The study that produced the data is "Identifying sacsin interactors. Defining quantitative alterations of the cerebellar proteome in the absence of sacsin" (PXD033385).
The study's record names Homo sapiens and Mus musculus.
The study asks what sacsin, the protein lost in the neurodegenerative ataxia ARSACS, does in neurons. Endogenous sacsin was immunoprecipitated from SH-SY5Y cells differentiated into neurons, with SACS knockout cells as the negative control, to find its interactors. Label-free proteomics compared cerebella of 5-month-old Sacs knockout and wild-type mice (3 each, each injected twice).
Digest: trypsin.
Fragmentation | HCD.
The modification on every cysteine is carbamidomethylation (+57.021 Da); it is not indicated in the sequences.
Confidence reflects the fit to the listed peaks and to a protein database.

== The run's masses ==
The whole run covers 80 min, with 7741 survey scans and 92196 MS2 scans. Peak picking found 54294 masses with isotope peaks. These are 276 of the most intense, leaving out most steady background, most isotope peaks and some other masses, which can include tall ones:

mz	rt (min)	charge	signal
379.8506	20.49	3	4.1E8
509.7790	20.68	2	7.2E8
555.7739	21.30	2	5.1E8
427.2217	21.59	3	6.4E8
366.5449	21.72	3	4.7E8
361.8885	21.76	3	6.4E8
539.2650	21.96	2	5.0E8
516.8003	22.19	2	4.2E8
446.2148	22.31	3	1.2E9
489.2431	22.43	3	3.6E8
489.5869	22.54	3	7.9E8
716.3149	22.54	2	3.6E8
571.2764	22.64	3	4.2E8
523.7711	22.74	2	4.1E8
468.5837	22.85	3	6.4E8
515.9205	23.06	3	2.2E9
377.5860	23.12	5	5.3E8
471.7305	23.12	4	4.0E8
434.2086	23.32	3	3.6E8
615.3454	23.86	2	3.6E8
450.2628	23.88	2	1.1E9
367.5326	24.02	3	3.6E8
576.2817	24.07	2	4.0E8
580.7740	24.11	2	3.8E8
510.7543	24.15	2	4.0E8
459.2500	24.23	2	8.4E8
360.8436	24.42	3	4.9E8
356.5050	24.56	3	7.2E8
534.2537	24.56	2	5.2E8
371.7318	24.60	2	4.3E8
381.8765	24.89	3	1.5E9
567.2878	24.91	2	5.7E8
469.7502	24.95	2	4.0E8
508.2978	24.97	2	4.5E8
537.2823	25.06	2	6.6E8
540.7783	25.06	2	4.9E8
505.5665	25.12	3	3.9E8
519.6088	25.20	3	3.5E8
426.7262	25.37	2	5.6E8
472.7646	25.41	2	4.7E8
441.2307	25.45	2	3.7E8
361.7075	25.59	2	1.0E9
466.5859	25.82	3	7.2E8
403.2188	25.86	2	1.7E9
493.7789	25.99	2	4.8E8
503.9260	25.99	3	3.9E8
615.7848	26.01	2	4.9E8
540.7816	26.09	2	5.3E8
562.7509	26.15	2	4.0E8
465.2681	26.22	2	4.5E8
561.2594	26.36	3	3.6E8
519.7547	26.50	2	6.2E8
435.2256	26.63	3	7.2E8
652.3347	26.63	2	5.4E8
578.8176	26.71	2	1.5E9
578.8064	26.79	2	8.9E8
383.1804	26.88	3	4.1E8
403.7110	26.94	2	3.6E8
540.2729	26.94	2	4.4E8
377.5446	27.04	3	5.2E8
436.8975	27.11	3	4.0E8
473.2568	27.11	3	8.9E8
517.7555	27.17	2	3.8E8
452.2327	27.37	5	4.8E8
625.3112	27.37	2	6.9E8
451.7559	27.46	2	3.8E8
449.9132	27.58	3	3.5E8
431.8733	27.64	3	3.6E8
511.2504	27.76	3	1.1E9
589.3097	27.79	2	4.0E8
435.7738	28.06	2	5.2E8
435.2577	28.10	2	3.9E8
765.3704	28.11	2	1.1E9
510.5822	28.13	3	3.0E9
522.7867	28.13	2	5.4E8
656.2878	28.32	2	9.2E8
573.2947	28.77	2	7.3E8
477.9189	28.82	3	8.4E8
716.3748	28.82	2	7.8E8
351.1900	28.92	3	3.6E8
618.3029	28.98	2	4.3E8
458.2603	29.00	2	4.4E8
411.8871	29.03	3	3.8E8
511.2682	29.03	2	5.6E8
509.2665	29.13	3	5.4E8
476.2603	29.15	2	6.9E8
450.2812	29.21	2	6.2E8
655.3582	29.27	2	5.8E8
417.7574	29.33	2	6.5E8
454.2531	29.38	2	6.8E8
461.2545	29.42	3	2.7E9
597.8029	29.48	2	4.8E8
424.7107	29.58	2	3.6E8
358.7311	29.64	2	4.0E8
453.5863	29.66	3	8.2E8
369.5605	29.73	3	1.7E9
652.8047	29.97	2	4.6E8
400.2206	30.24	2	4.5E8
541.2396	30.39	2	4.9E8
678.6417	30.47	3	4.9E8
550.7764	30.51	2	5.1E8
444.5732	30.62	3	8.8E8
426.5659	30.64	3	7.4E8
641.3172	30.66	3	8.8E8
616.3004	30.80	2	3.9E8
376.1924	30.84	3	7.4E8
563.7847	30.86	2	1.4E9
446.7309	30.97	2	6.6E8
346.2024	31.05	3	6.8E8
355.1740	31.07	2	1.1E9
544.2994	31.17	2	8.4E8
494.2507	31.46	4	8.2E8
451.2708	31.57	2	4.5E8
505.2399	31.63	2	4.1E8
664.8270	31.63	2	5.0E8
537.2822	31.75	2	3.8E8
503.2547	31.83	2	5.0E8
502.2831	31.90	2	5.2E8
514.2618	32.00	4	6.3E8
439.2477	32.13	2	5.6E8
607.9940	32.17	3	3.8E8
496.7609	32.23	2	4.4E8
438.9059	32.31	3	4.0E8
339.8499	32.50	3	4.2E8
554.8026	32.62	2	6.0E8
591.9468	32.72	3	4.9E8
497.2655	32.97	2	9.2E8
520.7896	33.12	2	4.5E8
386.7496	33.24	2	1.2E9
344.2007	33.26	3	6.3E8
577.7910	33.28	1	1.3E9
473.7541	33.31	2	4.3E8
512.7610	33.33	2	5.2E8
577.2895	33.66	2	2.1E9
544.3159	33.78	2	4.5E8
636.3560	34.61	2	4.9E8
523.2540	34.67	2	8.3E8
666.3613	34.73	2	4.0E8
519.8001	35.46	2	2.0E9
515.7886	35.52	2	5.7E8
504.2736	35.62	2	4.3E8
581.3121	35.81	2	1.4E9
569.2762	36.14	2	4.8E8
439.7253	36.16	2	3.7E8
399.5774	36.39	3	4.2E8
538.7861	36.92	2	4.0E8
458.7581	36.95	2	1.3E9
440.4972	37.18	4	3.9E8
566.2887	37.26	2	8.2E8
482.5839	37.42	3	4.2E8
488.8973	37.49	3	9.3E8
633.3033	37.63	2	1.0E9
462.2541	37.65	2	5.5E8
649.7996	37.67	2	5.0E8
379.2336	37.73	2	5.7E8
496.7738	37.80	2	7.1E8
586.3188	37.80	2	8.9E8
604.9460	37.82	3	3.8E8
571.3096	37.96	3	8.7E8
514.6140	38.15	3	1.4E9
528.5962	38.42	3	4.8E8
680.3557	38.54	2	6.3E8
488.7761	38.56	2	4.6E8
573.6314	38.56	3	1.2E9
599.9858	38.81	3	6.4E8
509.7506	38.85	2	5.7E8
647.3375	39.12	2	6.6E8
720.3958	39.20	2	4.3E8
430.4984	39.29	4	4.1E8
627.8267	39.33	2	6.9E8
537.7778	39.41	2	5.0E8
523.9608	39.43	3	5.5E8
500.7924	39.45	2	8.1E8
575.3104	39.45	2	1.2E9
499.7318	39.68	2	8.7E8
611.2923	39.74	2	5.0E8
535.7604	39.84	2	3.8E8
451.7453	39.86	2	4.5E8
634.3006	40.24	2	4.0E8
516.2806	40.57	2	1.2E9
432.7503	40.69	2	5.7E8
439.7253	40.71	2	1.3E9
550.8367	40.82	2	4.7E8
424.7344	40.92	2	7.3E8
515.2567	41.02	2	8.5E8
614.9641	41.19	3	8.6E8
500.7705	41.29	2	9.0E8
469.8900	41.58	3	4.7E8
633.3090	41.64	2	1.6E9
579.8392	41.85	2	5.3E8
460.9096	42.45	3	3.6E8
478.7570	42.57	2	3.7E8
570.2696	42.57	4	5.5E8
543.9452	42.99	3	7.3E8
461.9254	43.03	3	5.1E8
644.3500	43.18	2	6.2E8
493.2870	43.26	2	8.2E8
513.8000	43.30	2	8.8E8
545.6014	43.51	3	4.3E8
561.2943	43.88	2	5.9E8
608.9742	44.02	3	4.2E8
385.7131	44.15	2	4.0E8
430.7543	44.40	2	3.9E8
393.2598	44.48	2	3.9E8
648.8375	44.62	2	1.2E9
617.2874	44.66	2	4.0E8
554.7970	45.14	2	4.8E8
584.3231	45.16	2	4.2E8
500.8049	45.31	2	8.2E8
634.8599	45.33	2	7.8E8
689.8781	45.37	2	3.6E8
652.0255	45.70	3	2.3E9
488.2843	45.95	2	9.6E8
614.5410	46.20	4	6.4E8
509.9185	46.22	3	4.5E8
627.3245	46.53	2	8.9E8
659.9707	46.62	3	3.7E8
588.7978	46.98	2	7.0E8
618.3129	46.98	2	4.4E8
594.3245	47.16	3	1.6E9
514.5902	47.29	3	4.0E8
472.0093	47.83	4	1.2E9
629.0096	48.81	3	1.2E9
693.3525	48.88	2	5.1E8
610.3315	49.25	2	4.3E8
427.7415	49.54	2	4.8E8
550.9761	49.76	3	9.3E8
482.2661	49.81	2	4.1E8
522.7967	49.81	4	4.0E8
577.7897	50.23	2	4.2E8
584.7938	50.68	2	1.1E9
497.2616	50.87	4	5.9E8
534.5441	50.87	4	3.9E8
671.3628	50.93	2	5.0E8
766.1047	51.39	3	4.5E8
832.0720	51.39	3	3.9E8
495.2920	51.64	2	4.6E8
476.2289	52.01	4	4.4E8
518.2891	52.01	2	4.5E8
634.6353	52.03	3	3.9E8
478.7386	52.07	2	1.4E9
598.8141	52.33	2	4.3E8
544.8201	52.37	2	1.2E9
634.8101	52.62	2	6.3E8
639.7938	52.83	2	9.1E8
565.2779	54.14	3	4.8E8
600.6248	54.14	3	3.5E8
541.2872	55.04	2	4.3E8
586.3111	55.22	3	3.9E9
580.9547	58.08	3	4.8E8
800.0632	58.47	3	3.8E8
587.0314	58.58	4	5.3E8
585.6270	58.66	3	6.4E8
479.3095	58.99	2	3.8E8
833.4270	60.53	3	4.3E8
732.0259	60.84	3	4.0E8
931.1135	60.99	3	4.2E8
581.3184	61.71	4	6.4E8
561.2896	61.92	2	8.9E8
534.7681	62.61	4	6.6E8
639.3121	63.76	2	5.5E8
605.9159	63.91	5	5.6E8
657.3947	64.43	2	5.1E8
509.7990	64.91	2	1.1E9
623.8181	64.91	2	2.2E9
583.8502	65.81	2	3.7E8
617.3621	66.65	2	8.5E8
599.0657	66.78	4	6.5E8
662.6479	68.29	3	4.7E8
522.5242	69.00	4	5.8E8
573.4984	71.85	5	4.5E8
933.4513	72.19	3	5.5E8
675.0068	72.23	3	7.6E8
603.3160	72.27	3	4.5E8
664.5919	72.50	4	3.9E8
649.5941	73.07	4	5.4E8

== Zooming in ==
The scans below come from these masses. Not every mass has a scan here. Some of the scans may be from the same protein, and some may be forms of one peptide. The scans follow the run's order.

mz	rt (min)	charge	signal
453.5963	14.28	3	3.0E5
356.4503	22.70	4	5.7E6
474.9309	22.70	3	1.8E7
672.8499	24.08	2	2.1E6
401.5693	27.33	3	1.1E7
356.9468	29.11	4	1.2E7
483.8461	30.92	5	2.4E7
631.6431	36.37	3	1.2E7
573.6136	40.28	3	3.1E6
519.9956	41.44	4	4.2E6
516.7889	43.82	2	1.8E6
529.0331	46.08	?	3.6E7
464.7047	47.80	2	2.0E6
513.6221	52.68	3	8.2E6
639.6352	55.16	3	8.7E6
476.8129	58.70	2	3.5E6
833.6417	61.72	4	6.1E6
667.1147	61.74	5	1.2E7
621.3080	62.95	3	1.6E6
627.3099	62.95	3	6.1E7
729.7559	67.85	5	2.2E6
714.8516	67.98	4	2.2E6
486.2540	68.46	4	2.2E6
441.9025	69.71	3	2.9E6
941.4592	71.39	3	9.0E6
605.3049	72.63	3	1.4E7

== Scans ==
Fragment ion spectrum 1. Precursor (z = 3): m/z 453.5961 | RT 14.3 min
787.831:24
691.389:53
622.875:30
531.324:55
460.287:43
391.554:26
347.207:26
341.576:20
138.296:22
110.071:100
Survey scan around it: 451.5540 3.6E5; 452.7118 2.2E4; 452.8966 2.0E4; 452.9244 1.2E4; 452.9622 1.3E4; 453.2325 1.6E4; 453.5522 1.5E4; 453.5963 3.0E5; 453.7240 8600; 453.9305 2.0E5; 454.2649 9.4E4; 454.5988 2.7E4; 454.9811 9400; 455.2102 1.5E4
Annotation: 347.21 = y3, 460.29 = y4, 531.32 = y5, 622.88 = y11++, 691.39 = b6, 110.07 = imm(H)
First choice: NAIRVHHALATR, probable, 90%
Source protein: PH and SEC7 domain-containing protein 2 (Psd2, Q6P1I6)

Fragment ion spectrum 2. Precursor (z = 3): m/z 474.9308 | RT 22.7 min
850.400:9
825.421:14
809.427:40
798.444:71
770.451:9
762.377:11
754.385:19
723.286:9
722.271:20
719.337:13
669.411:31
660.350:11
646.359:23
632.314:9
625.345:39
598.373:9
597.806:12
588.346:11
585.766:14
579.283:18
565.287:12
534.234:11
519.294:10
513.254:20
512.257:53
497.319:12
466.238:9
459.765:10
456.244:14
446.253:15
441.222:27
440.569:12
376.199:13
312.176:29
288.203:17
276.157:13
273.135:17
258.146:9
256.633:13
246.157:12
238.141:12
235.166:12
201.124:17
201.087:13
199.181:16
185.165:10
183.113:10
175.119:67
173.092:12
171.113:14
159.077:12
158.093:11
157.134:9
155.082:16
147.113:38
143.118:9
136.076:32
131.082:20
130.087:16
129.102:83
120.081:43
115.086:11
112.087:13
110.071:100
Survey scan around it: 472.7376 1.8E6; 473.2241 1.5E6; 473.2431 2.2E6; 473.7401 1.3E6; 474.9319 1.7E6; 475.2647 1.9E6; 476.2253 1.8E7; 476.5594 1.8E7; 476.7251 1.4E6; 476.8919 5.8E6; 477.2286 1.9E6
Annotation: 175.12 = y1, 312.18 = y2, 441.22 = y3, 512.26 = y4, 256.63 = y4++, 625.35 = y5, 754.39 = y6, 825.42 = y7, 497.32 = b4, 598.37 = b5, 669.41 = b6, 798.44 = b7, 158.09 = y1-NH3, 646.36 = y11-H2O++, 770.45 = a7, 110.07 = imm(H), 112.09 = imm(R-NH3)
First choice: LRQVTAELAEHR, confident, 99%
Source protein: PH and SEC7 domain-containing protein 2 (Psd2, Q6P1I6)

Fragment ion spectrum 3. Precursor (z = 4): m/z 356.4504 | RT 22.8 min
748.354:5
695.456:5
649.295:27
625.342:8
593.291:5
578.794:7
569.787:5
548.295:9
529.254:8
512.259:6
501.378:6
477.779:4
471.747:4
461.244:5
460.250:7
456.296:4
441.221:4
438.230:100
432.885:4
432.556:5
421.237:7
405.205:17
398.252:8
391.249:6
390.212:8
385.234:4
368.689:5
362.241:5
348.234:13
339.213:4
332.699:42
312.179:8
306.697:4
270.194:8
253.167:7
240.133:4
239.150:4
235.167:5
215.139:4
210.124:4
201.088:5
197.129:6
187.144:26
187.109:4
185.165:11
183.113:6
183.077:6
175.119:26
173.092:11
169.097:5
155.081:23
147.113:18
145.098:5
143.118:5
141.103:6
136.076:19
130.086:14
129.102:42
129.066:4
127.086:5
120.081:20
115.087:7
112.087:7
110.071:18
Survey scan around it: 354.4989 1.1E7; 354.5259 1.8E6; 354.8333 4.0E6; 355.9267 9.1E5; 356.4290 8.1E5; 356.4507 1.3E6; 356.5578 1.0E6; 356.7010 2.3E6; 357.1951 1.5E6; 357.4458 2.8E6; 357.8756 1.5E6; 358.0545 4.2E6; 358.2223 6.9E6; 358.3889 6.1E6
Same neutral mass as scan 2, at another charge and at about the same time. Recurring here: scan 2's y1, y2, y3, y4 and y5.
Annotation: 175.12 = y1, 312.18 = y2, 441.22 = y3, 512.26 = y4, 625.34 = y5, 270.19 = b2, 398.25 = b3, 368.69 = y6-H2O++, 253.17 = b2-NH3, 127.09 = b2-NH3++, 110.07 = imm(H), 112.09 = imm(R-NH3)
First choice: LRQVTAELAEHR, probable, 90%
Source protein: PH and SEC7 domain-containing protein 2 (Psd2, Q6P1I6)

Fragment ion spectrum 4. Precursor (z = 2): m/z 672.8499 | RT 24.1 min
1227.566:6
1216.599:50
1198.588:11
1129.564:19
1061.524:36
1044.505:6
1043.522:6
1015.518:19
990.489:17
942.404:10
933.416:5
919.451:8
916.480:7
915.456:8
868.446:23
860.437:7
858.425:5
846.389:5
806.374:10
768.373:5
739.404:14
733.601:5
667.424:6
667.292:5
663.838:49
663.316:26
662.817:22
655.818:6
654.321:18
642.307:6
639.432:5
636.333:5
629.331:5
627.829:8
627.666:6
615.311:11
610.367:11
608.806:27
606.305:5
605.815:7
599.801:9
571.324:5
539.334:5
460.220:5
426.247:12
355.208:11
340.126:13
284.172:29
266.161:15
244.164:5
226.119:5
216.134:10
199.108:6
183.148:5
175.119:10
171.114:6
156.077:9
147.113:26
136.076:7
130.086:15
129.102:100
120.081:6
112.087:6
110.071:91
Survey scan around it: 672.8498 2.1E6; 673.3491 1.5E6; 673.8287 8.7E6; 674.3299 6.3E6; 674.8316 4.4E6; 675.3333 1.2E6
Annotation: 147.11 = y1, 284.17 = y2, 355.21 = y3, 426.25 = y4, 539.33 = y5, 610.37 = y6, 739.40 = y7, 868.45 = y8, 1015.52 = y9, 1129.56 = y10, 1216.60 = y11, 608.81 = y11++, 216.13 = b2, 806.37 = b7, 919.45 = b8, 990.49 = b9, 1061.52 = b10, 1198.59 = b11, 599.80 = b11++, 129.10 = y1-H2O, 130.09 = y1-NH3, 266.16 = y2-H2O, 199.11 = b2-NH3, 460.22 = b4-NH3, 1043.52 = b10-H2O, 1044.51 = b10-NH3, 663.84 = p-H2O++, 110.07 = imm(H), 120.08 = imm(F)
First choice: KSNFEEALAAHK, confident, 99%
Source protein: Protein disulfide-isomerase (P4hb, P09103)

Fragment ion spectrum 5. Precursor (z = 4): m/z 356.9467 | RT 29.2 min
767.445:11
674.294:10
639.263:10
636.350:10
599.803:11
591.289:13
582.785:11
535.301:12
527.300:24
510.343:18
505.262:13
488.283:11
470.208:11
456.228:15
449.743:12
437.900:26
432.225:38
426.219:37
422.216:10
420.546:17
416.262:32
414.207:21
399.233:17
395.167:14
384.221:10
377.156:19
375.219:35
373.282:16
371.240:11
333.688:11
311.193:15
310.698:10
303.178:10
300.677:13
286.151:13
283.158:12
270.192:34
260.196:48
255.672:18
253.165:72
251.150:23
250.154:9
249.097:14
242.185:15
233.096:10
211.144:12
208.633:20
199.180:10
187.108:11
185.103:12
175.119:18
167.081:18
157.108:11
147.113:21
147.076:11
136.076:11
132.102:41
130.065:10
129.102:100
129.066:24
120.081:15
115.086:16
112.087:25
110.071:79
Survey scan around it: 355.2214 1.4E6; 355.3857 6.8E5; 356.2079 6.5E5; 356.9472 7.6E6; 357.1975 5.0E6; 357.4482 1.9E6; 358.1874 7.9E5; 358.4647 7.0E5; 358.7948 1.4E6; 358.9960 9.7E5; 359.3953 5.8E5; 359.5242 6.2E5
Annotation: 132.10 = y1, 260.20 = y2, 373.28 = y3, 510.34 = y4, 255.67 = y4++, 767.45 = y6, 384.22 = y6++, 449.74 = y7++, 437.90 = y10+++, 270.19 = b2, 399.23 = b3, 527.30 = b4, 242.19 = y2-H2O, 311.19 = y5-NH3++, 375.22 = y6-H2O++, 505.26 = y8-NH3++, 253.17 = b2-NH3, 371.24 = a3, 377.16 = int EQH-H2O, 395.17 = int EQH, 414.21 = int REQ, 110.07 = imm(H), 112.09 = imm(R-NH3)
First choice: LREQMEQHLKL, confident, 99%
Source protein: Medium-chain acyl-CoA ligase ACSF2, mitochondrial (Acsf2, Q8VCW8)

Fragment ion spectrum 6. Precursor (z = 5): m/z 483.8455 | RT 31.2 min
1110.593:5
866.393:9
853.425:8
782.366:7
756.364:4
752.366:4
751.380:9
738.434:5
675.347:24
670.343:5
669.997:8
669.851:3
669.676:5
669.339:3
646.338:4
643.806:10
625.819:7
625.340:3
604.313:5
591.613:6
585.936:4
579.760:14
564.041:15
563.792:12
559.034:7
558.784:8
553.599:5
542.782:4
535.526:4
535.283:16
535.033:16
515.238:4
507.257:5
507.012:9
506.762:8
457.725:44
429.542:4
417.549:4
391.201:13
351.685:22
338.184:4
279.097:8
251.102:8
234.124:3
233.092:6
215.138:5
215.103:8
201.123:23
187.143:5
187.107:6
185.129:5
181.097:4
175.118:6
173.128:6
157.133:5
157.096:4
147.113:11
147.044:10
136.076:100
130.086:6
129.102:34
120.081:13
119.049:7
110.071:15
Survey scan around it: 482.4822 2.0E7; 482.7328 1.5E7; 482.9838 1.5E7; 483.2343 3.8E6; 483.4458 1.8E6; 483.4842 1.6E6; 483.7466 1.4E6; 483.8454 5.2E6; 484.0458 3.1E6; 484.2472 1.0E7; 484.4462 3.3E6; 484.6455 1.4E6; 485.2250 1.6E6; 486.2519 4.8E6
Annotation: 175.12 = y1, 351.69 = y6++, 457.73 = y8++, 515.24 = y9++, 579.76 = y10++, 643.81 = y11++, 429.54 = y11+++, 646.34 = y17+++, 675.35 = y18+++, 279.10 = b2, 751.38 = b13++, 853.43 = y15-H2O++, 251.10 = a2, 173.13 = int LS-CO, 201.12 = int LS, 136.08 = imm(Y)
First choice: YDLSGRPLNIKEDPDGENARR, probable, 90%
Source protein: Myelin expression factor 2 (Myef2, Q8C854)

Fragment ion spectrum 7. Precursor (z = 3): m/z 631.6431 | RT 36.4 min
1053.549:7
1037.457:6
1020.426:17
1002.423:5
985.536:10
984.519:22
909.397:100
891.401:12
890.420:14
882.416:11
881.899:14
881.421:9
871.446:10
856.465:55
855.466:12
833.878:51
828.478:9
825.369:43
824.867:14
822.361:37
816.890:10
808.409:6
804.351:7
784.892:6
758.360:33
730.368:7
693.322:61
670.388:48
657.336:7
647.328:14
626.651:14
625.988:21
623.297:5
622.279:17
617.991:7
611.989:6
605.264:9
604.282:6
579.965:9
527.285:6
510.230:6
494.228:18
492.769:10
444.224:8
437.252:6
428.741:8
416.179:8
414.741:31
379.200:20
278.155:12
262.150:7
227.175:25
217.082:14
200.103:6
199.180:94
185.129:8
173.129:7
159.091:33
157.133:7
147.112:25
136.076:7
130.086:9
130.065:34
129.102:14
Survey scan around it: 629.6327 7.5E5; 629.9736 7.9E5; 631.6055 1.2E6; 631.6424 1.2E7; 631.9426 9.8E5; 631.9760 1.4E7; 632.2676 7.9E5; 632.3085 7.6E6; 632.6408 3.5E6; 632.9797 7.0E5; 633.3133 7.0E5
Annotation: 147.11 = y1, 278.16 = y2, 379.20 = y3, 494.23 = y4, 622.28 = y5, 693.32 = y6, 822.36 = y7, 909.40 = y8, 1037.46 = y9, 833.88 = y14++, 890.42 = y15++, 227.18 = b2, 670.39 = b6, 856.47 = b7, 428.74 = b7++, 984.52 = b8, 492.77 = b8++, 129.10 = y1-H2O, 130.09 = y1-NH3, 604.28 = y5-H2O, 605.26 = y5-NH3, 804.35 = y7-H2O, 1020.43 = y9-NH3, 510.23 = y9-H2O++, 824.87 = y14-H2O++, 825.37 = y14-NH3++, 881.42 = y15-H2O++, 881.90 = y15-NH3++, 1053.55 = b9-H2O, 199.18 = a2, 200.10 = int AQ, 217.08 = int SE, 416.18 = int QSEA, 159.09 = imm(W)
First choice: LITRGEWQSEAQDTMK, confident, 99%
Source protein: Gamma-aminobutyric acid type B receptor subunit 1 (Gabbr1, Q9WV18)

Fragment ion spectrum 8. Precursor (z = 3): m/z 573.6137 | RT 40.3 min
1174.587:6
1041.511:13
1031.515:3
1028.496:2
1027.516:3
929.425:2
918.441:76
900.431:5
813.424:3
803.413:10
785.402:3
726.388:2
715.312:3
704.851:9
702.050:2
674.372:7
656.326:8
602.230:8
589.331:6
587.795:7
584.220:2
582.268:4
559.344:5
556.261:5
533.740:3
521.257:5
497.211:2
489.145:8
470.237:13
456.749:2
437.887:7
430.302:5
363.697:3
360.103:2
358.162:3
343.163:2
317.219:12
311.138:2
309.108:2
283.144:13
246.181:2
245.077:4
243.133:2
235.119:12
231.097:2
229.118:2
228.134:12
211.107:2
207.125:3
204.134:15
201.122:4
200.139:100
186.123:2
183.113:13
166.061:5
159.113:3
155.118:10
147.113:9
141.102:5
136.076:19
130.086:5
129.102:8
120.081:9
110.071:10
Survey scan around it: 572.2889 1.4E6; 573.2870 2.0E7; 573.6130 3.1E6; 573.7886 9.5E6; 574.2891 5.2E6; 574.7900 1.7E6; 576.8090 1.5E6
Annotation: 147.11 = y1, 246.18 = y2, 343.16 = y5++, 813.42 = y6, 200.14 = b2, 582.27 = b10++, 129.10 = y1-H2O, 130.09 = y1-NH3, 183.11 = b2-NH3, 120.08 = imm(F), 136.08 = imm(Y)
First choice: KACFVADNKEM[Oxidation]YVK, probable, 90%
Source protein: Myosin-13 (MYH13, Q9UKX3, Homo sapiens)

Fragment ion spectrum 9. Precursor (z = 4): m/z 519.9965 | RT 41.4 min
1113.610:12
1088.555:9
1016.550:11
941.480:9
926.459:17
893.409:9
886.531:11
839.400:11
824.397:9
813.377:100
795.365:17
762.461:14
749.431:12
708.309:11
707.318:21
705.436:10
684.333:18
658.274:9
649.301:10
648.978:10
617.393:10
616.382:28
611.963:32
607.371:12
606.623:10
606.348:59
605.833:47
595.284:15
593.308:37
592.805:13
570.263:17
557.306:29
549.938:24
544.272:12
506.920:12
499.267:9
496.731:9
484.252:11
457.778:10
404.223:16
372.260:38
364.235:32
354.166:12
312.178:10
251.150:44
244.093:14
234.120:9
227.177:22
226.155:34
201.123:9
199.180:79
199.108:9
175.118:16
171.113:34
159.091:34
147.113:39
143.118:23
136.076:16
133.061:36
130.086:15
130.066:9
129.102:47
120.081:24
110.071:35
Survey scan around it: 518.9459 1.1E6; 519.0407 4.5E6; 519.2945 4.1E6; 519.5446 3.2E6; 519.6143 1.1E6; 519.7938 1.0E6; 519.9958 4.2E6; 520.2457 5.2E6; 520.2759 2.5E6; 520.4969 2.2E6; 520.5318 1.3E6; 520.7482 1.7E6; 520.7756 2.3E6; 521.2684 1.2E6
Annotation: 175.12 = y1, 312.18 = y2, 570.26 = y4, 707.32 = y5, 354.17 = y5++, 893.41 = y6, 496.73 = y7++, 506.92 = y11+++, 824.40 = y12++, 549.94 = y12+++, 611.96 = y13+++, 244.09 = b2, 110.07 = imm(H), 159.09 = imm(W)
First choice: DQWEERIQVWHEEHR, confident, 99%
Source protein: Moesin (Msn, P26041)
Likely co-fragmented peptide: LHIIEVGTPPTGNQPFPKK, charge 4, m/z 519.04; its peaks: 147.11 = y1, 251.15 = b2, 364.24 = b3, 372.26 = y3, 616.38 = y5, 1016.55 = y9, 1113.61 = y10

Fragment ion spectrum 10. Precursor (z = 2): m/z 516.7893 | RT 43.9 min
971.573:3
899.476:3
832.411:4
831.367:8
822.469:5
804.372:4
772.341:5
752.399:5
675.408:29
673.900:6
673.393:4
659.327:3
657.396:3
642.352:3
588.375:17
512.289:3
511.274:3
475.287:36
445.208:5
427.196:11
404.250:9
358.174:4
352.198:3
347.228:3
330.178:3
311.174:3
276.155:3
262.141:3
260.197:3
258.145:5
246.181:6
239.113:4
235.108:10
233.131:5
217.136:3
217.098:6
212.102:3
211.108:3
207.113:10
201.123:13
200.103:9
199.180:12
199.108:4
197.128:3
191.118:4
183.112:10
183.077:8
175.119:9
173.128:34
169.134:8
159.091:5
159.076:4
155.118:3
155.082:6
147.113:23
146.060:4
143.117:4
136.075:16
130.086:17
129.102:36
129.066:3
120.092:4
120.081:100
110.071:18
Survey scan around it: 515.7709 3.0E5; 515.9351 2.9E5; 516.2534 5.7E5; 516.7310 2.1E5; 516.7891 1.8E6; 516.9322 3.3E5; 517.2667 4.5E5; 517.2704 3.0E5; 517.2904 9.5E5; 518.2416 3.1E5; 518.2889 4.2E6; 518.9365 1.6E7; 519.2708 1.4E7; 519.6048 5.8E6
Annotation: 147.11 = y1, 246.18 = y2, 347.23 = y3, 404.25 = y4, 475.29 = y5, 588.38 = y6, 675.41 = y7, 822.47 = y8, 211.11 = b2, 358.17 = b3, 445.21 = b4, 129.10 = y1-H2O, 130.09 = y1-NH3, 657.40 = y7-H2O, 427.20 = b4-H2O, 183.11 = a2, 330.18 = a3, 129.07 = int AG, 159.08 = int GT, 173.13 = int SI-CO, 201.12 = int SI, 207.11 = int FS-CO, 217.10 = int FS-H2O, 235.11 = int FS, 258.15 = int GTV, 120.08 = imm(F)
First choice: [Glu->pyro-Glu]-EVFSIAGTVK, likely, 75%
Source protein: Myelin expression factor 2 (Myef2, Q8C854), if the peptide is right

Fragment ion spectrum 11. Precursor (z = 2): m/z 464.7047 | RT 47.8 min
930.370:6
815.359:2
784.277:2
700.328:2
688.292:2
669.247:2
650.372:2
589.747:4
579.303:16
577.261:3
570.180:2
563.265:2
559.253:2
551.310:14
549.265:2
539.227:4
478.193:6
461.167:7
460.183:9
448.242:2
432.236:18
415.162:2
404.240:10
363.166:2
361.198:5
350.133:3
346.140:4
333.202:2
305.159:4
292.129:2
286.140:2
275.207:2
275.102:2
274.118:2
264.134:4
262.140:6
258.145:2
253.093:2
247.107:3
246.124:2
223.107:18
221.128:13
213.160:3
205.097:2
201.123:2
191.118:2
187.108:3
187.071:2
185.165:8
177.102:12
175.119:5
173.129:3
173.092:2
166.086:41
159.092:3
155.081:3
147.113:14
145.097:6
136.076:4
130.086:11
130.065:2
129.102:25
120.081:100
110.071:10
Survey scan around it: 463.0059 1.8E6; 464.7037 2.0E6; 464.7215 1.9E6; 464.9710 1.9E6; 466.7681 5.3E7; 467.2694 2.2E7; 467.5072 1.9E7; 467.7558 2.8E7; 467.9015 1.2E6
Annotation: 166.09 = y1, 223.11 = y2, 292.13 = b2, 363.17 = b3, 478.19 = b4, 577.26 = b5, 205.10 = y2-H2O, 274.12 = b2-H2O, 275.10 = b2-NH3, 346.14 = b3-NH3, 460.18 = b4-H2O, 461.17 = b4-NH3, 559.25 = b5-H2O, 688.29 = b6-H2O, 264.13 = a2, 549.27 = a5, 187.07 = int AD, 286.14 = int ADV, 350.13 = int YAD, 120.08 = imm(F), 136.08 = imm(Y)
First choice: QYADVEGF, confident, 99%
Source protein: Isoform 2 of Heterogeneous nuclear ribonucleoprotein K (Hnrnpk, P61979-2) (or a close relative)
Likely co-fragmented peptide: RGFAFVTFDDHDSVDK, charge 4, m/z 464.72; its peaks: 147.11 = y1, 262.14 = y2, 361.20 = b3, 432.24 = b4, 448.24 = y4, 563.27 = y5, 579.30 = b5, 700.33 = y6

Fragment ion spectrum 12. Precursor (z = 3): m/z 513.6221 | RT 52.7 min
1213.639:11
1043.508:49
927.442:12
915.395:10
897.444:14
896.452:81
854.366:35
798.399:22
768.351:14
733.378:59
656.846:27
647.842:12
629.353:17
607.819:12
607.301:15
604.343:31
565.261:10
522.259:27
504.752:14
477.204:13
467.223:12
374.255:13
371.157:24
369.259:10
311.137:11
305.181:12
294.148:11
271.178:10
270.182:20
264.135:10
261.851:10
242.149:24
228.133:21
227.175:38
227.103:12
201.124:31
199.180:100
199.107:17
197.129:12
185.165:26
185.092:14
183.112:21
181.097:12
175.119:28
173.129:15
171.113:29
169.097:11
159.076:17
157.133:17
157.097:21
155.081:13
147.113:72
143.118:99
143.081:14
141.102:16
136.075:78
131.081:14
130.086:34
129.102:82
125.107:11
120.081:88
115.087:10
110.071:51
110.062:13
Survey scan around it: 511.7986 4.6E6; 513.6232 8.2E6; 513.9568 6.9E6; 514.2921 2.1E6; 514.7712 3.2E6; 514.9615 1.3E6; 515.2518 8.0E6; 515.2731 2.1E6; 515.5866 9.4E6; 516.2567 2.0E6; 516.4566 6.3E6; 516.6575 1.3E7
Annotation: 147.11 = y1, 374.26 = y3, 604.34 = y5, 733.38 = y6, 896.45 = y7, 1043.51 = y8, 522.26 = y8++, 1213.64 = y10, 656.85 = y11++, 227.18 = b2, 129.10 = y1-H2O, 130.09 = y1-NH3, 647.84 = y11-H2O++, 199.18 = a2, 143.12 = int GL-CO, 157.10 = int VG, 171.11 = int GL, 270.18 = int IVG, 311.14 = int FY, 120.08 = imm(F), 136.08 = imm(Y)
First choice: IIVGLFYETEARK, confident, 99%
Source protein: Gamma-aminobutyric acid type B receptor subunit 1 (Gabbr1, Q9WV18)

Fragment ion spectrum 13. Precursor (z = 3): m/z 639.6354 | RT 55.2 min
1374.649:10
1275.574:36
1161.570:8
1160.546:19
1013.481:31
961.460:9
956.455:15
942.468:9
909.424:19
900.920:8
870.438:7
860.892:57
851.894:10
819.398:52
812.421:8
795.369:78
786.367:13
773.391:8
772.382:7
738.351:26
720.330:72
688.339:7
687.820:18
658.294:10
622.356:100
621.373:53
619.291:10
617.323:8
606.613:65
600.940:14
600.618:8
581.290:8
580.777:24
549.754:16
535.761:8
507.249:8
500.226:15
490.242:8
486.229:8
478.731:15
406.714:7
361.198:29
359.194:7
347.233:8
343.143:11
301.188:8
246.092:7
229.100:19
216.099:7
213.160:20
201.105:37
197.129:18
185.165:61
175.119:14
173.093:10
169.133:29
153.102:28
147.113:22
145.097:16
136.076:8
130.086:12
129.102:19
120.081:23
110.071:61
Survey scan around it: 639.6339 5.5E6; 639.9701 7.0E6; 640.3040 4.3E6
Annotation: 175.12 = y1, 361.20 = y2, 490.24 = y3, 619.29 = y4, 720.33 = y5, 819.40 = y6, 956.46 = y7, 478.73 = y7++, 1013.48 = y8, 507.25 = y8++, 1160.55 = y9, 580.78 = y9++, 1275.57 = y10, 1374.65 = y11, 687.82 = y11++, 738.35 = y12++, 795.37 = y13++, 860.89 = y14++, 909.42 = y15++, 606.61 = y15+++, 197.13 = b2, 961.46 = b9, 549.75 = b10++, 786.37 = y13-H2O++, 851.89 = y14-H2O++, 169.13 = a2, 201.11 = int PM-CO, 216.10 = int NT, 229.10 = int PM, 246.09 = int MN, 343.14 = int PMN, 110.07 = imm(H), 120.08 = imm(F)
First choice: VPMNTVDFGHVTEEWR, confident, 99%
Source protein: Synaptotagmin-1 (Syt1, P46096)

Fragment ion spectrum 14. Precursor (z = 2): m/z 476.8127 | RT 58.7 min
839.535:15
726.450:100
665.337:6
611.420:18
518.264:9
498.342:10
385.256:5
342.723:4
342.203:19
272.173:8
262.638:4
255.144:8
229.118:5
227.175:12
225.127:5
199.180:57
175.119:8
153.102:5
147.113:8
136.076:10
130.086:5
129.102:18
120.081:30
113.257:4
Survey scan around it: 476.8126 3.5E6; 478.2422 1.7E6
Annotation: 175.12 = y1, 272.17 = y2, 385.26 = y3, 498.34 = y4, 611.42 = y5, 726.45 = y6, 839.54 = y7, 227.18 = b2, 342.20 = b3, 255.14 = y2-NH3, 199.18 = a2, 229.12 = int ID
First choice: IIDLIIPR, confident, 99%
Source protein: Delta-1-pyrroline-5-carboxylate synthase (Aldh18a1, Q9Z110)

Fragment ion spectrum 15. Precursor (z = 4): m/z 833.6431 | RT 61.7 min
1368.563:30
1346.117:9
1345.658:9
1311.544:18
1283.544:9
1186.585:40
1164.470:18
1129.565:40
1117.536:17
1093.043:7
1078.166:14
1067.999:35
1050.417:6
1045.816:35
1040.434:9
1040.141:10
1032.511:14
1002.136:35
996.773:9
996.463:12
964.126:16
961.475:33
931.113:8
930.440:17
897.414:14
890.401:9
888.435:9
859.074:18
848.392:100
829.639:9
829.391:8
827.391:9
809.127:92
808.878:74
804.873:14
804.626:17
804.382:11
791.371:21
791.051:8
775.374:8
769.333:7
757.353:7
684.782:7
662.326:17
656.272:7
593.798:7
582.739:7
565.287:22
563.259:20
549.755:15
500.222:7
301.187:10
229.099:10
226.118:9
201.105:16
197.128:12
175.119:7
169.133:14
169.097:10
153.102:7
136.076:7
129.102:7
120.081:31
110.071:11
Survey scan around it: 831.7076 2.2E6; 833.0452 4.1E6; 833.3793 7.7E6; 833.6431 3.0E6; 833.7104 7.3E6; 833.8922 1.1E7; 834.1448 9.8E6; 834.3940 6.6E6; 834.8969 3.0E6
Compared with scan 13, this peptide measures about 1414.66 Da heavier. Recurring here: that scan's b2 and b10++. Shifted by that mass, divided by the ion's charge: scan 13's y15+++ to 1078.17 (y27+++ here).
Annotation: 888.44 = y14++, 1068.00 = y17++, 1117.54 = y18++, 791.05 = y19+++, 859.07 = y21+++, 897.41 = y22+++, 930.44 = y23+++, 964.13 = y24+++, 1002.14 = y25+++, 1045.82 = y26+++, 1078.17 = y27+++, 808.88 = y27++++, 197.13 = b2, 757.35 = b7, 549.76 = b10++, 129.10 = y1-H2O, 169.13 = a2, 829.39 = p-NH3++++, 110.07 = imm(H), 120.08 = imm(F), 809.13 = y27++++ 13C, 829.64 = p-NH3++++ 13C
First choice: VPMNTVDFGHVTEEWRDLQSAEKEEQEK, probable, 90%
Source protein: Synaptotagmin-1 (Syt1, P46096)
Likely co-fragmented peptide: FGRELGDDCNFGPALGEVGEAMR, charge 3, m/z 833.04; its peaks: 175.12 = y1, 563.26 = y5, 662.33 = y6, 775.37 = b7, 791.37 = y7, 848.39 = y8, 890.40 = b8, 961.48 = y9, 1032.51 = y10, 1129.57 = y11, 1164.47 = b10, 1186.59 = y12, 1311.54 = b11, 1368.56 = b12

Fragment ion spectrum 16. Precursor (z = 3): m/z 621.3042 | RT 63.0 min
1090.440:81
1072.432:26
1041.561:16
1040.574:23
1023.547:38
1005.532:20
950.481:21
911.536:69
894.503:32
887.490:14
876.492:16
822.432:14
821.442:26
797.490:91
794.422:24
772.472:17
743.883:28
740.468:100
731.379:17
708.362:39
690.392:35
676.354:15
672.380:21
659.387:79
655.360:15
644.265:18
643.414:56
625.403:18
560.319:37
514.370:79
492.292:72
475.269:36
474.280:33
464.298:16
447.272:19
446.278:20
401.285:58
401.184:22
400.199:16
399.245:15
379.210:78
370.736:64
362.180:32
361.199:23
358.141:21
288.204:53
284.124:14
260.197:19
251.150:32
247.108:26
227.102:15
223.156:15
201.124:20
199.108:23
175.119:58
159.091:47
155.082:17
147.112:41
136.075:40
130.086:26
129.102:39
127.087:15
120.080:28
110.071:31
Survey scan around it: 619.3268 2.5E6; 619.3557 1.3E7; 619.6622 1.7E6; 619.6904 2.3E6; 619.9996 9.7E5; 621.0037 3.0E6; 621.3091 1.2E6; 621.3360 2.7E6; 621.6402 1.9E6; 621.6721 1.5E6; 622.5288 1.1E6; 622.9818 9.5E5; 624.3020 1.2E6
Annotation: 147.11 = y1, 260.20 = y2, 446.28 = y3, 560.32 = y4, 659.39 = y5, 772.47 = y6, 887.49 = y7, 708.36 = y12++, 743.88 = y13++, 794.42 = y14++, 1090.44 = b10, 129.10 = y1-H2O, 130.09 = y1-NH3, 358.14 = b3-H2O, 1072.43 = b10-H2O, 247.11 = a2, 400.20 = int VNW, 136.08 = imm(Y), 159.09 = imm(W)
First choice: [Glu->pyro-Glu]-EYTAGREADDIVNWLK, likely, 70%
Source protein: Protein disulfide-isomerase (P4hb, P09103), if the peptide is right

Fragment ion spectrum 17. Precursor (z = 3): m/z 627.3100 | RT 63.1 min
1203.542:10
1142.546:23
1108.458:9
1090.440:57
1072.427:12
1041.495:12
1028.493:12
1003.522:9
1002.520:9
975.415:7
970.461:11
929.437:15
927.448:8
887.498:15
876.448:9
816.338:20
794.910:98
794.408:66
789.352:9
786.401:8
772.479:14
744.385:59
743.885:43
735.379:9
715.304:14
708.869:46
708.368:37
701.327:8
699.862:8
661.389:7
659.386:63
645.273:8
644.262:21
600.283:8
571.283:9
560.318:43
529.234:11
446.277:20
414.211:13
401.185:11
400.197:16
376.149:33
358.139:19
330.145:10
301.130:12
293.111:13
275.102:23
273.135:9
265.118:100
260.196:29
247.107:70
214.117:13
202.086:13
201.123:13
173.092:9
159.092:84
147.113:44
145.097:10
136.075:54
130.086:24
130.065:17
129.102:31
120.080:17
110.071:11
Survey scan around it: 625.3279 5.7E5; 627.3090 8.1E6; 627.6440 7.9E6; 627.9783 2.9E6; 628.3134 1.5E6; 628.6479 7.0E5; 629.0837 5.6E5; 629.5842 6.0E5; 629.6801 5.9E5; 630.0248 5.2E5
Annotation: 147.11 = y1, 260.20 = y2, 446.28 = y3, 560.32 = y4, 659.39 = y5, 772.48 = y6, 887.50 = y7, 1002.52 = y8, 708.37 = y12++, 743.89 = y13++, 794.41 = y14++, 293.11 = b2, 1108.46 = b10, 129.10 = y1-H2O, 130.09 = y1-NH3, 699.86 = y12-NH3++, 735.38 = y13-NH3++, 275.10 = b2-H2O, 376.15 = b3-H2O, 789.35 = b7-H2O, 975.42 = b9-H2O, 1090.44 = b10-H2O, 265.12 = a2, 145.10 = int TA-CO, 173.09 = int TA, 214.12 = int VN, 273.14 = int NW-CO, 301.13 = int NW, 400.20 = int VNW, 414.21 = int NWL, 136.08 = imm(Y), 159.09 = imm(W), 708.87 = y12++ 13C, 744.39 = y13++ 13C, 794.91 = y14++ 13C, 1003.52 = y8 13C
First choice: EYTAGREADDIVNWLK, confident, 99%
Source protein: Protein disulfide-isomerase (P4hb, P09103)

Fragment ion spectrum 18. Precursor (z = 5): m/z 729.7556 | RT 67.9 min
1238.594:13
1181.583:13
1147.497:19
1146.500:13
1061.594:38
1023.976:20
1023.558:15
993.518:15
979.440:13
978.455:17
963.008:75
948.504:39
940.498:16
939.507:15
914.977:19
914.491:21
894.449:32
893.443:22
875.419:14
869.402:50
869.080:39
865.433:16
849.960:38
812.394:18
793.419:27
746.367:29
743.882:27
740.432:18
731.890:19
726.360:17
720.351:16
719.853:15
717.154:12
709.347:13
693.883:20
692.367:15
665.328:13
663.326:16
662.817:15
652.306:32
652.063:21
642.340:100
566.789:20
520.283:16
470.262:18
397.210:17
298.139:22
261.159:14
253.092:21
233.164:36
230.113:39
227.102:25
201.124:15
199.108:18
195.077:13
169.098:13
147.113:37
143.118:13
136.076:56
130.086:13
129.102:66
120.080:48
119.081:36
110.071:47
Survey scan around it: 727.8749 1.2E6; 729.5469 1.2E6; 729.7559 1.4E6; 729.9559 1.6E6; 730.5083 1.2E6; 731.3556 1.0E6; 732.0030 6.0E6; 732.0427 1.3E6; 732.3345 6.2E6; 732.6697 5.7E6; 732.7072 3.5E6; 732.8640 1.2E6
Annotation: 147.11 = y1, 566.79 = y9++, 746.37 = y12++, 1023.98 = y17++, 869.08 = y22+++, 253.09 = b2, 665.33 = b6, 812.39 = b7, 940.50 = b8, 520.28 = b9++, 129.10 = y1-H2O, 130.09 = y1-NH3, 110.07 = imm(H), 120.08 = imm(F)
First choice: HDIIGEFKVPM[Oxidation]NTVDFGHVTEEWRDLQSAEK selected as M+1, likely, 75%; HDIIGEFKVP[Oxidation]MNTVDFGHVTEEWRDLQSAEK selected as M+1, unlikely, 10%
These differ only in where the modification sits.
Source protein: Synaptotagmin-1 (Syt1, P46096)

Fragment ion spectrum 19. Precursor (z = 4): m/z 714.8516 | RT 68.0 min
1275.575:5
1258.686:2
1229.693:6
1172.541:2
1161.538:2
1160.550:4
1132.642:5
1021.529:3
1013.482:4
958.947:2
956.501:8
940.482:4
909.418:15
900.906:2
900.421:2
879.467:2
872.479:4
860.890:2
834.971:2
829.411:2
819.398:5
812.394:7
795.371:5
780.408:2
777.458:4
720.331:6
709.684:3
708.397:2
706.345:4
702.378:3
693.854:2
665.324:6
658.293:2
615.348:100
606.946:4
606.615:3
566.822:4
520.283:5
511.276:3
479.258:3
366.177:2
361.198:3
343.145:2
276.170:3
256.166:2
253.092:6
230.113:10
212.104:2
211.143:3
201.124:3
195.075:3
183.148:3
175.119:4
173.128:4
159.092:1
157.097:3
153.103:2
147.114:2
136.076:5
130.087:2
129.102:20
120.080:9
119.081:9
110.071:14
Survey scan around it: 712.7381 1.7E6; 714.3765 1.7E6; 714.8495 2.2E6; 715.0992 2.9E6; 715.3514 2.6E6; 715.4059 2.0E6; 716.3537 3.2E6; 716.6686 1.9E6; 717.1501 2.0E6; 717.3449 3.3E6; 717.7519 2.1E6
Against scan 13, the neutral mass is about 939.49 Da heavier. Shared peaks include that scan's y6, y8, y9, y10, y13++, y14++, y15++ and y15+++.
Annotation: 175.12 = y1, 361.20 = y2, 720.33 = y5, 819.40 = y6, 1013.48 = y8, 1160.55 = y9, 1275.58 = y10, 795.37 = y13++, 860.89 = y14++, 909.42 = y15++, 606.62 = y15+++, 958.95 = y16++, 253.09 = b2, 366.18 = b3, 479.26 = b4, 665.32 = b6, 812.39 = b7, 940.48 = b8, 520.28 = b9++, 900.42 = y15-H2O++, 900.91 = y15-NH3++, 511.28 = b9-H2O++, 343.15 = int PMN, 110.07 = imm(H), 120.08 = imm(F), 159.09 = imm(W), 606.95 = y15+++ 13C
First choice: HDIIGEFKVPMNTVDFGHVTEEWR, confident, 99%
Source protein: Synaptotagmin-1 (Syt1, P46096)

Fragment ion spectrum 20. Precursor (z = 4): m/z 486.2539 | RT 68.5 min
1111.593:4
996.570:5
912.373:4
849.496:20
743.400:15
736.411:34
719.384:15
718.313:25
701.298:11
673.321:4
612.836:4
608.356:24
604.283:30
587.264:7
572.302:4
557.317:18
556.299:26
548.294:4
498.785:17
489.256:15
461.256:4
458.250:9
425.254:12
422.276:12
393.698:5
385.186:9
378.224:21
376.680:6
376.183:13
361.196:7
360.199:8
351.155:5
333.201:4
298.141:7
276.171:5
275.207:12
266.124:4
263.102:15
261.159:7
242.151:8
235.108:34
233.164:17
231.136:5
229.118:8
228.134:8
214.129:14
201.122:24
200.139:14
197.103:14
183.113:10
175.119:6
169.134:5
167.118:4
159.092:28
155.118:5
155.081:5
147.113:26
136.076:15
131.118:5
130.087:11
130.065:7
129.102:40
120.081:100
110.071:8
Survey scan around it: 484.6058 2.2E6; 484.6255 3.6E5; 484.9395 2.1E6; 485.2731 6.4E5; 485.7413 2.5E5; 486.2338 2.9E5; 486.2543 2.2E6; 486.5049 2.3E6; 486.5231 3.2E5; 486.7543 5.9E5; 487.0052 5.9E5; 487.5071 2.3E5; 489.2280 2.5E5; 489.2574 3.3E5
Annotation: 147.11 = y1, 275.21 = y2, 422.28 = y3, 608.36 = y4, 736.41 = y5, 849.50 = y6, 425.25 = y6++, 996.57 = y7, 498.79 = y7++, 1111.59 = y8, 556.30 = y8++, 612.84 = y9++, 214.13 = b2, 361.20 = b3, 489.26 = b4, 604.28 = b5, 129.10 = y1-H2O, 130.09 = y1-NH3, 719.38 = y5-NH3, 360.20 = y5-NH3++, 197.10 = b2-NH3, 587.26 = b5-NH3, 701.30 = b6-NH3, 351.16 = b6-NH3++, 333.20 = a3, 200.14 = int NL-CO, 201.12 = int LD-CO, 228.13 = int NL, 229.12 = int LD, 233.16 = int FI-CO, 235.11 = int DF-CO, 242.15 = int IQ, 261.16 = int FI, 263.10 = int DF, 276.17 = int FK, 376.18 = int LDF, 120.08 = imm(F), 159.09 = imm(W)
First choice: GRFQDNLDFIQWFKK, confident, 99%
Source protein: Microtubule-associated protein RP/EB family member 2 (Mapre2, Q8R001)

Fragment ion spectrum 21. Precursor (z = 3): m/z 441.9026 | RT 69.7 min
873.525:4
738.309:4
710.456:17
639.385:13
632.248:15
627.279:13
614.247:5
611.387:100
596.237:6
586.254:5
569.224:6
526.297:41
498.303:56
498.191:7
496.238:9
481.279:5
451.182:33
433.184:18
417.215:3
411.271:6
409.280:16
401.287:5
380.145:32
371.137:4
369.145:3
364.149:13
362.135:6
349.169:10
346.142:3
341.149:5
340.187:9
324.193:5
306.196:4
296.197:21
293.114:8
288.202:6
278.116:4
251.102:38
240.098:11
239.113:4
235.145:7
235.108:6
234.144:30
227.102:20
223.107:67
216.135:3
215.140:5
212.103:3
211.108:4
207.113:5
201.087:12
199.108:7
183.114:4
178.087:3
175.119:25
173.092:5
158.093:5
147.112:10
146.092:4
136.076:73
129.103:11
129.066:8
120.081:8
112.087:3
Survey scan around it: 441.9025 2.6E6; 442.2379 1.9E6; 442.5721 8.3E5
Annotation: 175.12 = y1, 288.20 = y2, 401.29 = y3, 498.30 = y4, 611.39 = y5, 306.20 = y5++, 710.46 = y6, 873.53 = y7, 251.10 = b2, 380.15 = b3, 451.18 = b4, 614.25 = b5, 158.09 = y1-NH3, 481.28 = y4-NH3, 362.14 = b3-H2O, 596.24 = b5-H2O, 223.11 = a2, 586.25 = a5, 173.09 = int EA-CO, 183.11 = int LN[Ammonia-loss]-CO, 201.09 = int EA, 207.11 = int AY-CO, 211.11 = int LN[Ammonia-loss], 235.11 = int AY, 293.11 = int YE, 324.19 = int LN[Ammonia-loss]I, 346.14 = int YEA-H2O, 364.15 = int YEA, 112.09 = imm(R-NH3), 136.08 = imm(Y)
First choice: SYEAYVLN[Ammonia-loss]IIR, likely, 75%
Source protein: Sodium/potassium-transporting ATPase subunit beta-1 (Atp1b1, P14094), if the peptide is right

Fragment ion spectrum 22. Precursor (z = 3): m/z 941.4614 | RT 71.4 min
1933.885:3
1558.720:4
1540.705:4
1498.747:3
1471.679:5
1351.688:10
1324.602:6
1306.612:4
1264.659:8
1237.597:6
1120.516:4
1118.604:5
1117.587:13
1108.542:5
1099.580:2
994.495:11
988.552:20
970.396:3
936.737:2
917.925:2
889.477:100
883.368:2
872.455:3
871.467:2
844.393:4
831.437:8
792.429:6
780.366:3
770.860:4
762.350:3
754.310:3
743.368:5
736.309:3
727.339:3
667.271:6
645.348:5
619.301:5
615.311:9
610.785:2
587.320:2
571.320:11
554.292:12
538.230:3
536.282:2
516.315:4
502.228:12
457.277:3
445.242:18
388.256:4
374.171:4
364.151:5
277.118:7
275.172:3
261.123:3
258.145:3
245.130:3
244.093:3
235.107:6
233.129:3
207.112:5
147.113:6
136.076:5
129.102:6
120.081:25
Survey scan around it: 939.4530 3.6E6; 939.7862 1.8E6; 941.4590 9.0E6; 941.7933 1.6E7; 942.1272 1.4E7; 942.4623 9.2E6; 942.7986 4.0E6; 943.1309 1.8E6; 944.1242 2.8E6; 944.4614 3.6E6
Annotation: 147.11 = y1, 275.17 = y2, 388.26 = y3, 516.32 = y4, 792.43 = y6, 889.48 = y7, 445.24 = y7++, 988.55 = y8, 1117.59 = y9, 1264.66 = y10, 1351.69 = y11, 1498.75 = y12, 457.28 = b4, 571.32 = b5, 831.44 = b7, 994.50 = b8, 1108.54 = b9, 1237.60 = b10, 619.30 = b10++, 1324.60 = b11, 1471.68 = b12, 1558.72 = b13, 917.93 = b15++, 1933.89 = b16, 129.10 = y1-H2O, 258.15 = y2-NH3, 871.47 = y7-H2O, 872.46 = y7-NH3, 1099.58 = y9-H2O, 554.29 = b5-NH3, 610.79 = b10-NH3++, 1306.61 = b11-H2O, 727.34 = b12-H2O++, 1540.71 = b13-H2O, 770.86 = b13-H2O++, 844.39 = b14-H2O++, 207.11 = int SF-CO, 233.13 = int PY-CO, 235.11 = int SF, 244.09 = int NE, 245.13 = int PF, 261.12 = int PY, 277.12 = int FE, 364.15 = int ESF, 374.17 = int PFE, 502.23 = int PFEQ, 538.23 = int NPYY, 615.31 = int PFEQI, 667.27 = int PYYNE, 743.37 = int PFEQIQ, 120.08 = imm(F), 136.08 = imm(Y)
First choice: KNTLNPYYNESFSFEVPFEQIQK, confident, 99%
Source protein: Synaptotagmin-1 (Syt1, P46096)

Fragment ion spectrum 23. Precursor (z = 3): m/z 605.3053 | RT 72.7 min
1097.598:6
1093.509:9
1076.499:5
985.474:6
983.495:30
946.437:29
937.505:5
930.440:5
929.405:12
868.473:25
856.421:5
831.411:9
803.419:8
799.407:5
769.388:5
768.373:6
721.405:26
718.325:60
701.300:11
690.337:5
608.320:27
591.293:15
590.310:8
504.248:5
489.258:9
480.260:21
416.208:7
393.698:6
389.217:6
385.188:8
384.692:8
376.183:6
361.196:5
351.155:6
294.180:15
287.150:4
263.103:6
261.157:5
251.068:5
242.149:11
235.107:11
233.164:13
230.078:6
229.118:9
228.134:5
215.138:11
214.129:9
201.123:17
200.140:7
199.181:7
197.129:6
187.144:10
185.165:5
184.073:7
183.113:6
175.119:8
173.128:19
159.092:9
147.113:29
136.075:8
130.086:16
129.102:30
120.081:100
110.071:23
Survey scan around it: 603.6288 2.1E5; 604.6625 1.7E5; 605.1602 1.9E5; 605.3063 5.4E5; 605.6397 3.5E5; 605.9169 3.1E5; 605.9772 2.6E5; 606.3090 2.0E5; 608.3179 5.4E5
Compared with scan 20, this peptide measures about 128.09 Da lighter. Recurring here: scan 20's b2, b3, b4 and y1. Shifted by that mass: scan 20's y3 to 294.18 (y2 here), y4 to 480.26 (y3 here), y5 to 608.32 (y4 here), y6 to 721.41 (y5 here), y7 to 868.47 (y6 here).
Annotation: 147.11 = y1, 294.18 = y2, 480.26 = y3, 608.32 = y4, 721.41 = y5, 868.47 = y6, 983.50 = y7, 214.13 = b2, 361.20 = b3, 489.26 = b4, 718.33 = b6, 831.41 = b7, 416.21 = b7++, 946.44 = b8, 1093.51 = b9, 129.10 = y1-H2O, 130.09 = y1-NH3, 590.31 = y4-H2O, 591.29 = y4-NH3, 701.30 = b6-NH3, 351.16 = b6-NH3++, 929.41 = b8-NH3, 803.42 = a7, 200.14 = int NL-CO, 201.12 = int LD-CO, 228.13 = int NL, 229.12 = int LD, 230.08 = int DN, 233.16 = int FI-CO, 235.11 = int DF-CO, 242.15 = int IQ, 261.16 = int FI, 263.10 = int DF, 376.18 = int LDF, 389.22 = int FIQ, 504.25 = int DFIQ, 120.08 = imm(F), 159.09 = imm(W)
First choice: GRFQDNLDFIQWFK, confident, 99%
Source protein: Microtubule-associated protein RP/EB family member 2 (Mapre2, Q8R001)

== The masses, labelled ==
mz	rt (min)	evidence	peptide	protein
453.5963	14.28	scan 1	NAIRVHHALATR	Psd2
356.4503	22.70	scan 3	LRQVTAELAEHR	Psd2
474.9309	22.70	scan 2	LRQVTAELAEHR	Psd2
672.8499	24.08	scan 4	KSNFEEALAAHK	P4hb
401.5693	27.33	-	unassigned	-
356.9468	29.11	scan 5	LREQMEQHLKL	Acsf2
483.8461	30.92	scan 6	YDLSGRPLNIKEDPDGENARR	Myef2
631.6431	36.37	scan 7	LITRGEWQSEAQDTMK	Gabbr1
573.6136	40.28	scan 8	KACFVADNKEM[Oxidation]YVK	MYH13
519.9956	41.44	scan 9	DQWEERIQVWHEEHR	Msn
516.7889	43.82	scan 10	[Glu->pyro-Glu]-EVFSIAGTVK (uncertain)	Myef2, if the peptide is right
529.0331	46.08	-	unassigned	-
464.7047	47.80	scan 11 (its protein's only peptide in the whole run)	QYADVEGF	Hnrnpk (or a close relative) (rests on one peptide)
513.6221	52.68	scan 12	IIVGLFYETEARK	Gabbr1
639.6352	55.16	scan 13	VPMNTVDFGHVTEEWR	Syt1
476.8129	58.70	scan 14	IIDLIIPR	Aldh18a1
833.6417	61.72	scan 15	VPMNTVDFGHVTEEWRDLQSAEKEEQEK	Syt1
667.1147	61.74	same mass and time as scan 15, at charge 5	VPMNTVDFGHVTEEWRDLQSAEKEEQEK	Syt1
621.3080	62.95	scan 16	[Glu->pyro-Glu]-EYTAGREADDIVNWLK (uncertain)	P4hb, if the peptide is right
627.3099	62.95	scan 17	EYTAGREADDIVNWLK	P4hb
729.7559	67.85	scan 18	HDIIGEFKVPM[Oxidation]NTVDFGHVTEEWRDLQSAEK selected as M+1 (site uncertain)	Syt1
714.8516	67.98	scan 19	HDIIGEFKVPMNTVDFGHVTEEWR	Syt1
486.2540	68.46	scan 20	GRFQDNLDFIQWFKK	Mapre2
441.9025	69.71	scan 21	SYEAYVLN[Ammonia-loss]IIR (uncertain)	Atp1b1, if the peptide is right
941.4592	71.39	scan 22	KNTLNPYYNESFSFEVPFEQIQK	Syt1
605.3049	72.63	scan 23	GRFQDNLDFIQWFK	Mapre2

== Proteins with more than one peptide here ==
- Scans 1, 2 and 3: 2 peptides of PH and SEC7 domain-containing protein 2 (Psd2, Q6P1I6). These scans cover residues 568-579 and 664-675 of its 770 residues.
- Scans 4 and 17: 2 peptides of Protein disulfide-isomerase (P4hb, P09103). These scans cover residues 33-44 and 117-132 of its 509 residues. Scan 16 may belong here too.
- Scans 7 and 12: 2 peptides of Gamma-aminobutyric acid type B receptor subunit 1 (Gabbr1, Q9WV18). These scans cover residues 360-372 and 859-874 of its 960 residues.
- Scans 13, 15, 18, 19 and 22: 5 peptides of Synaptotagmin-1 (Syt1, P46096). These scans cover residues 237-272 and 332-354 of its 421 residues.
- Scans 20 and 23: 2 peptides of Microtubule-associated protein RP/EB family member 2 (Mapre2, Q8R001). These scans cover residues 141-155 of its 326 residues.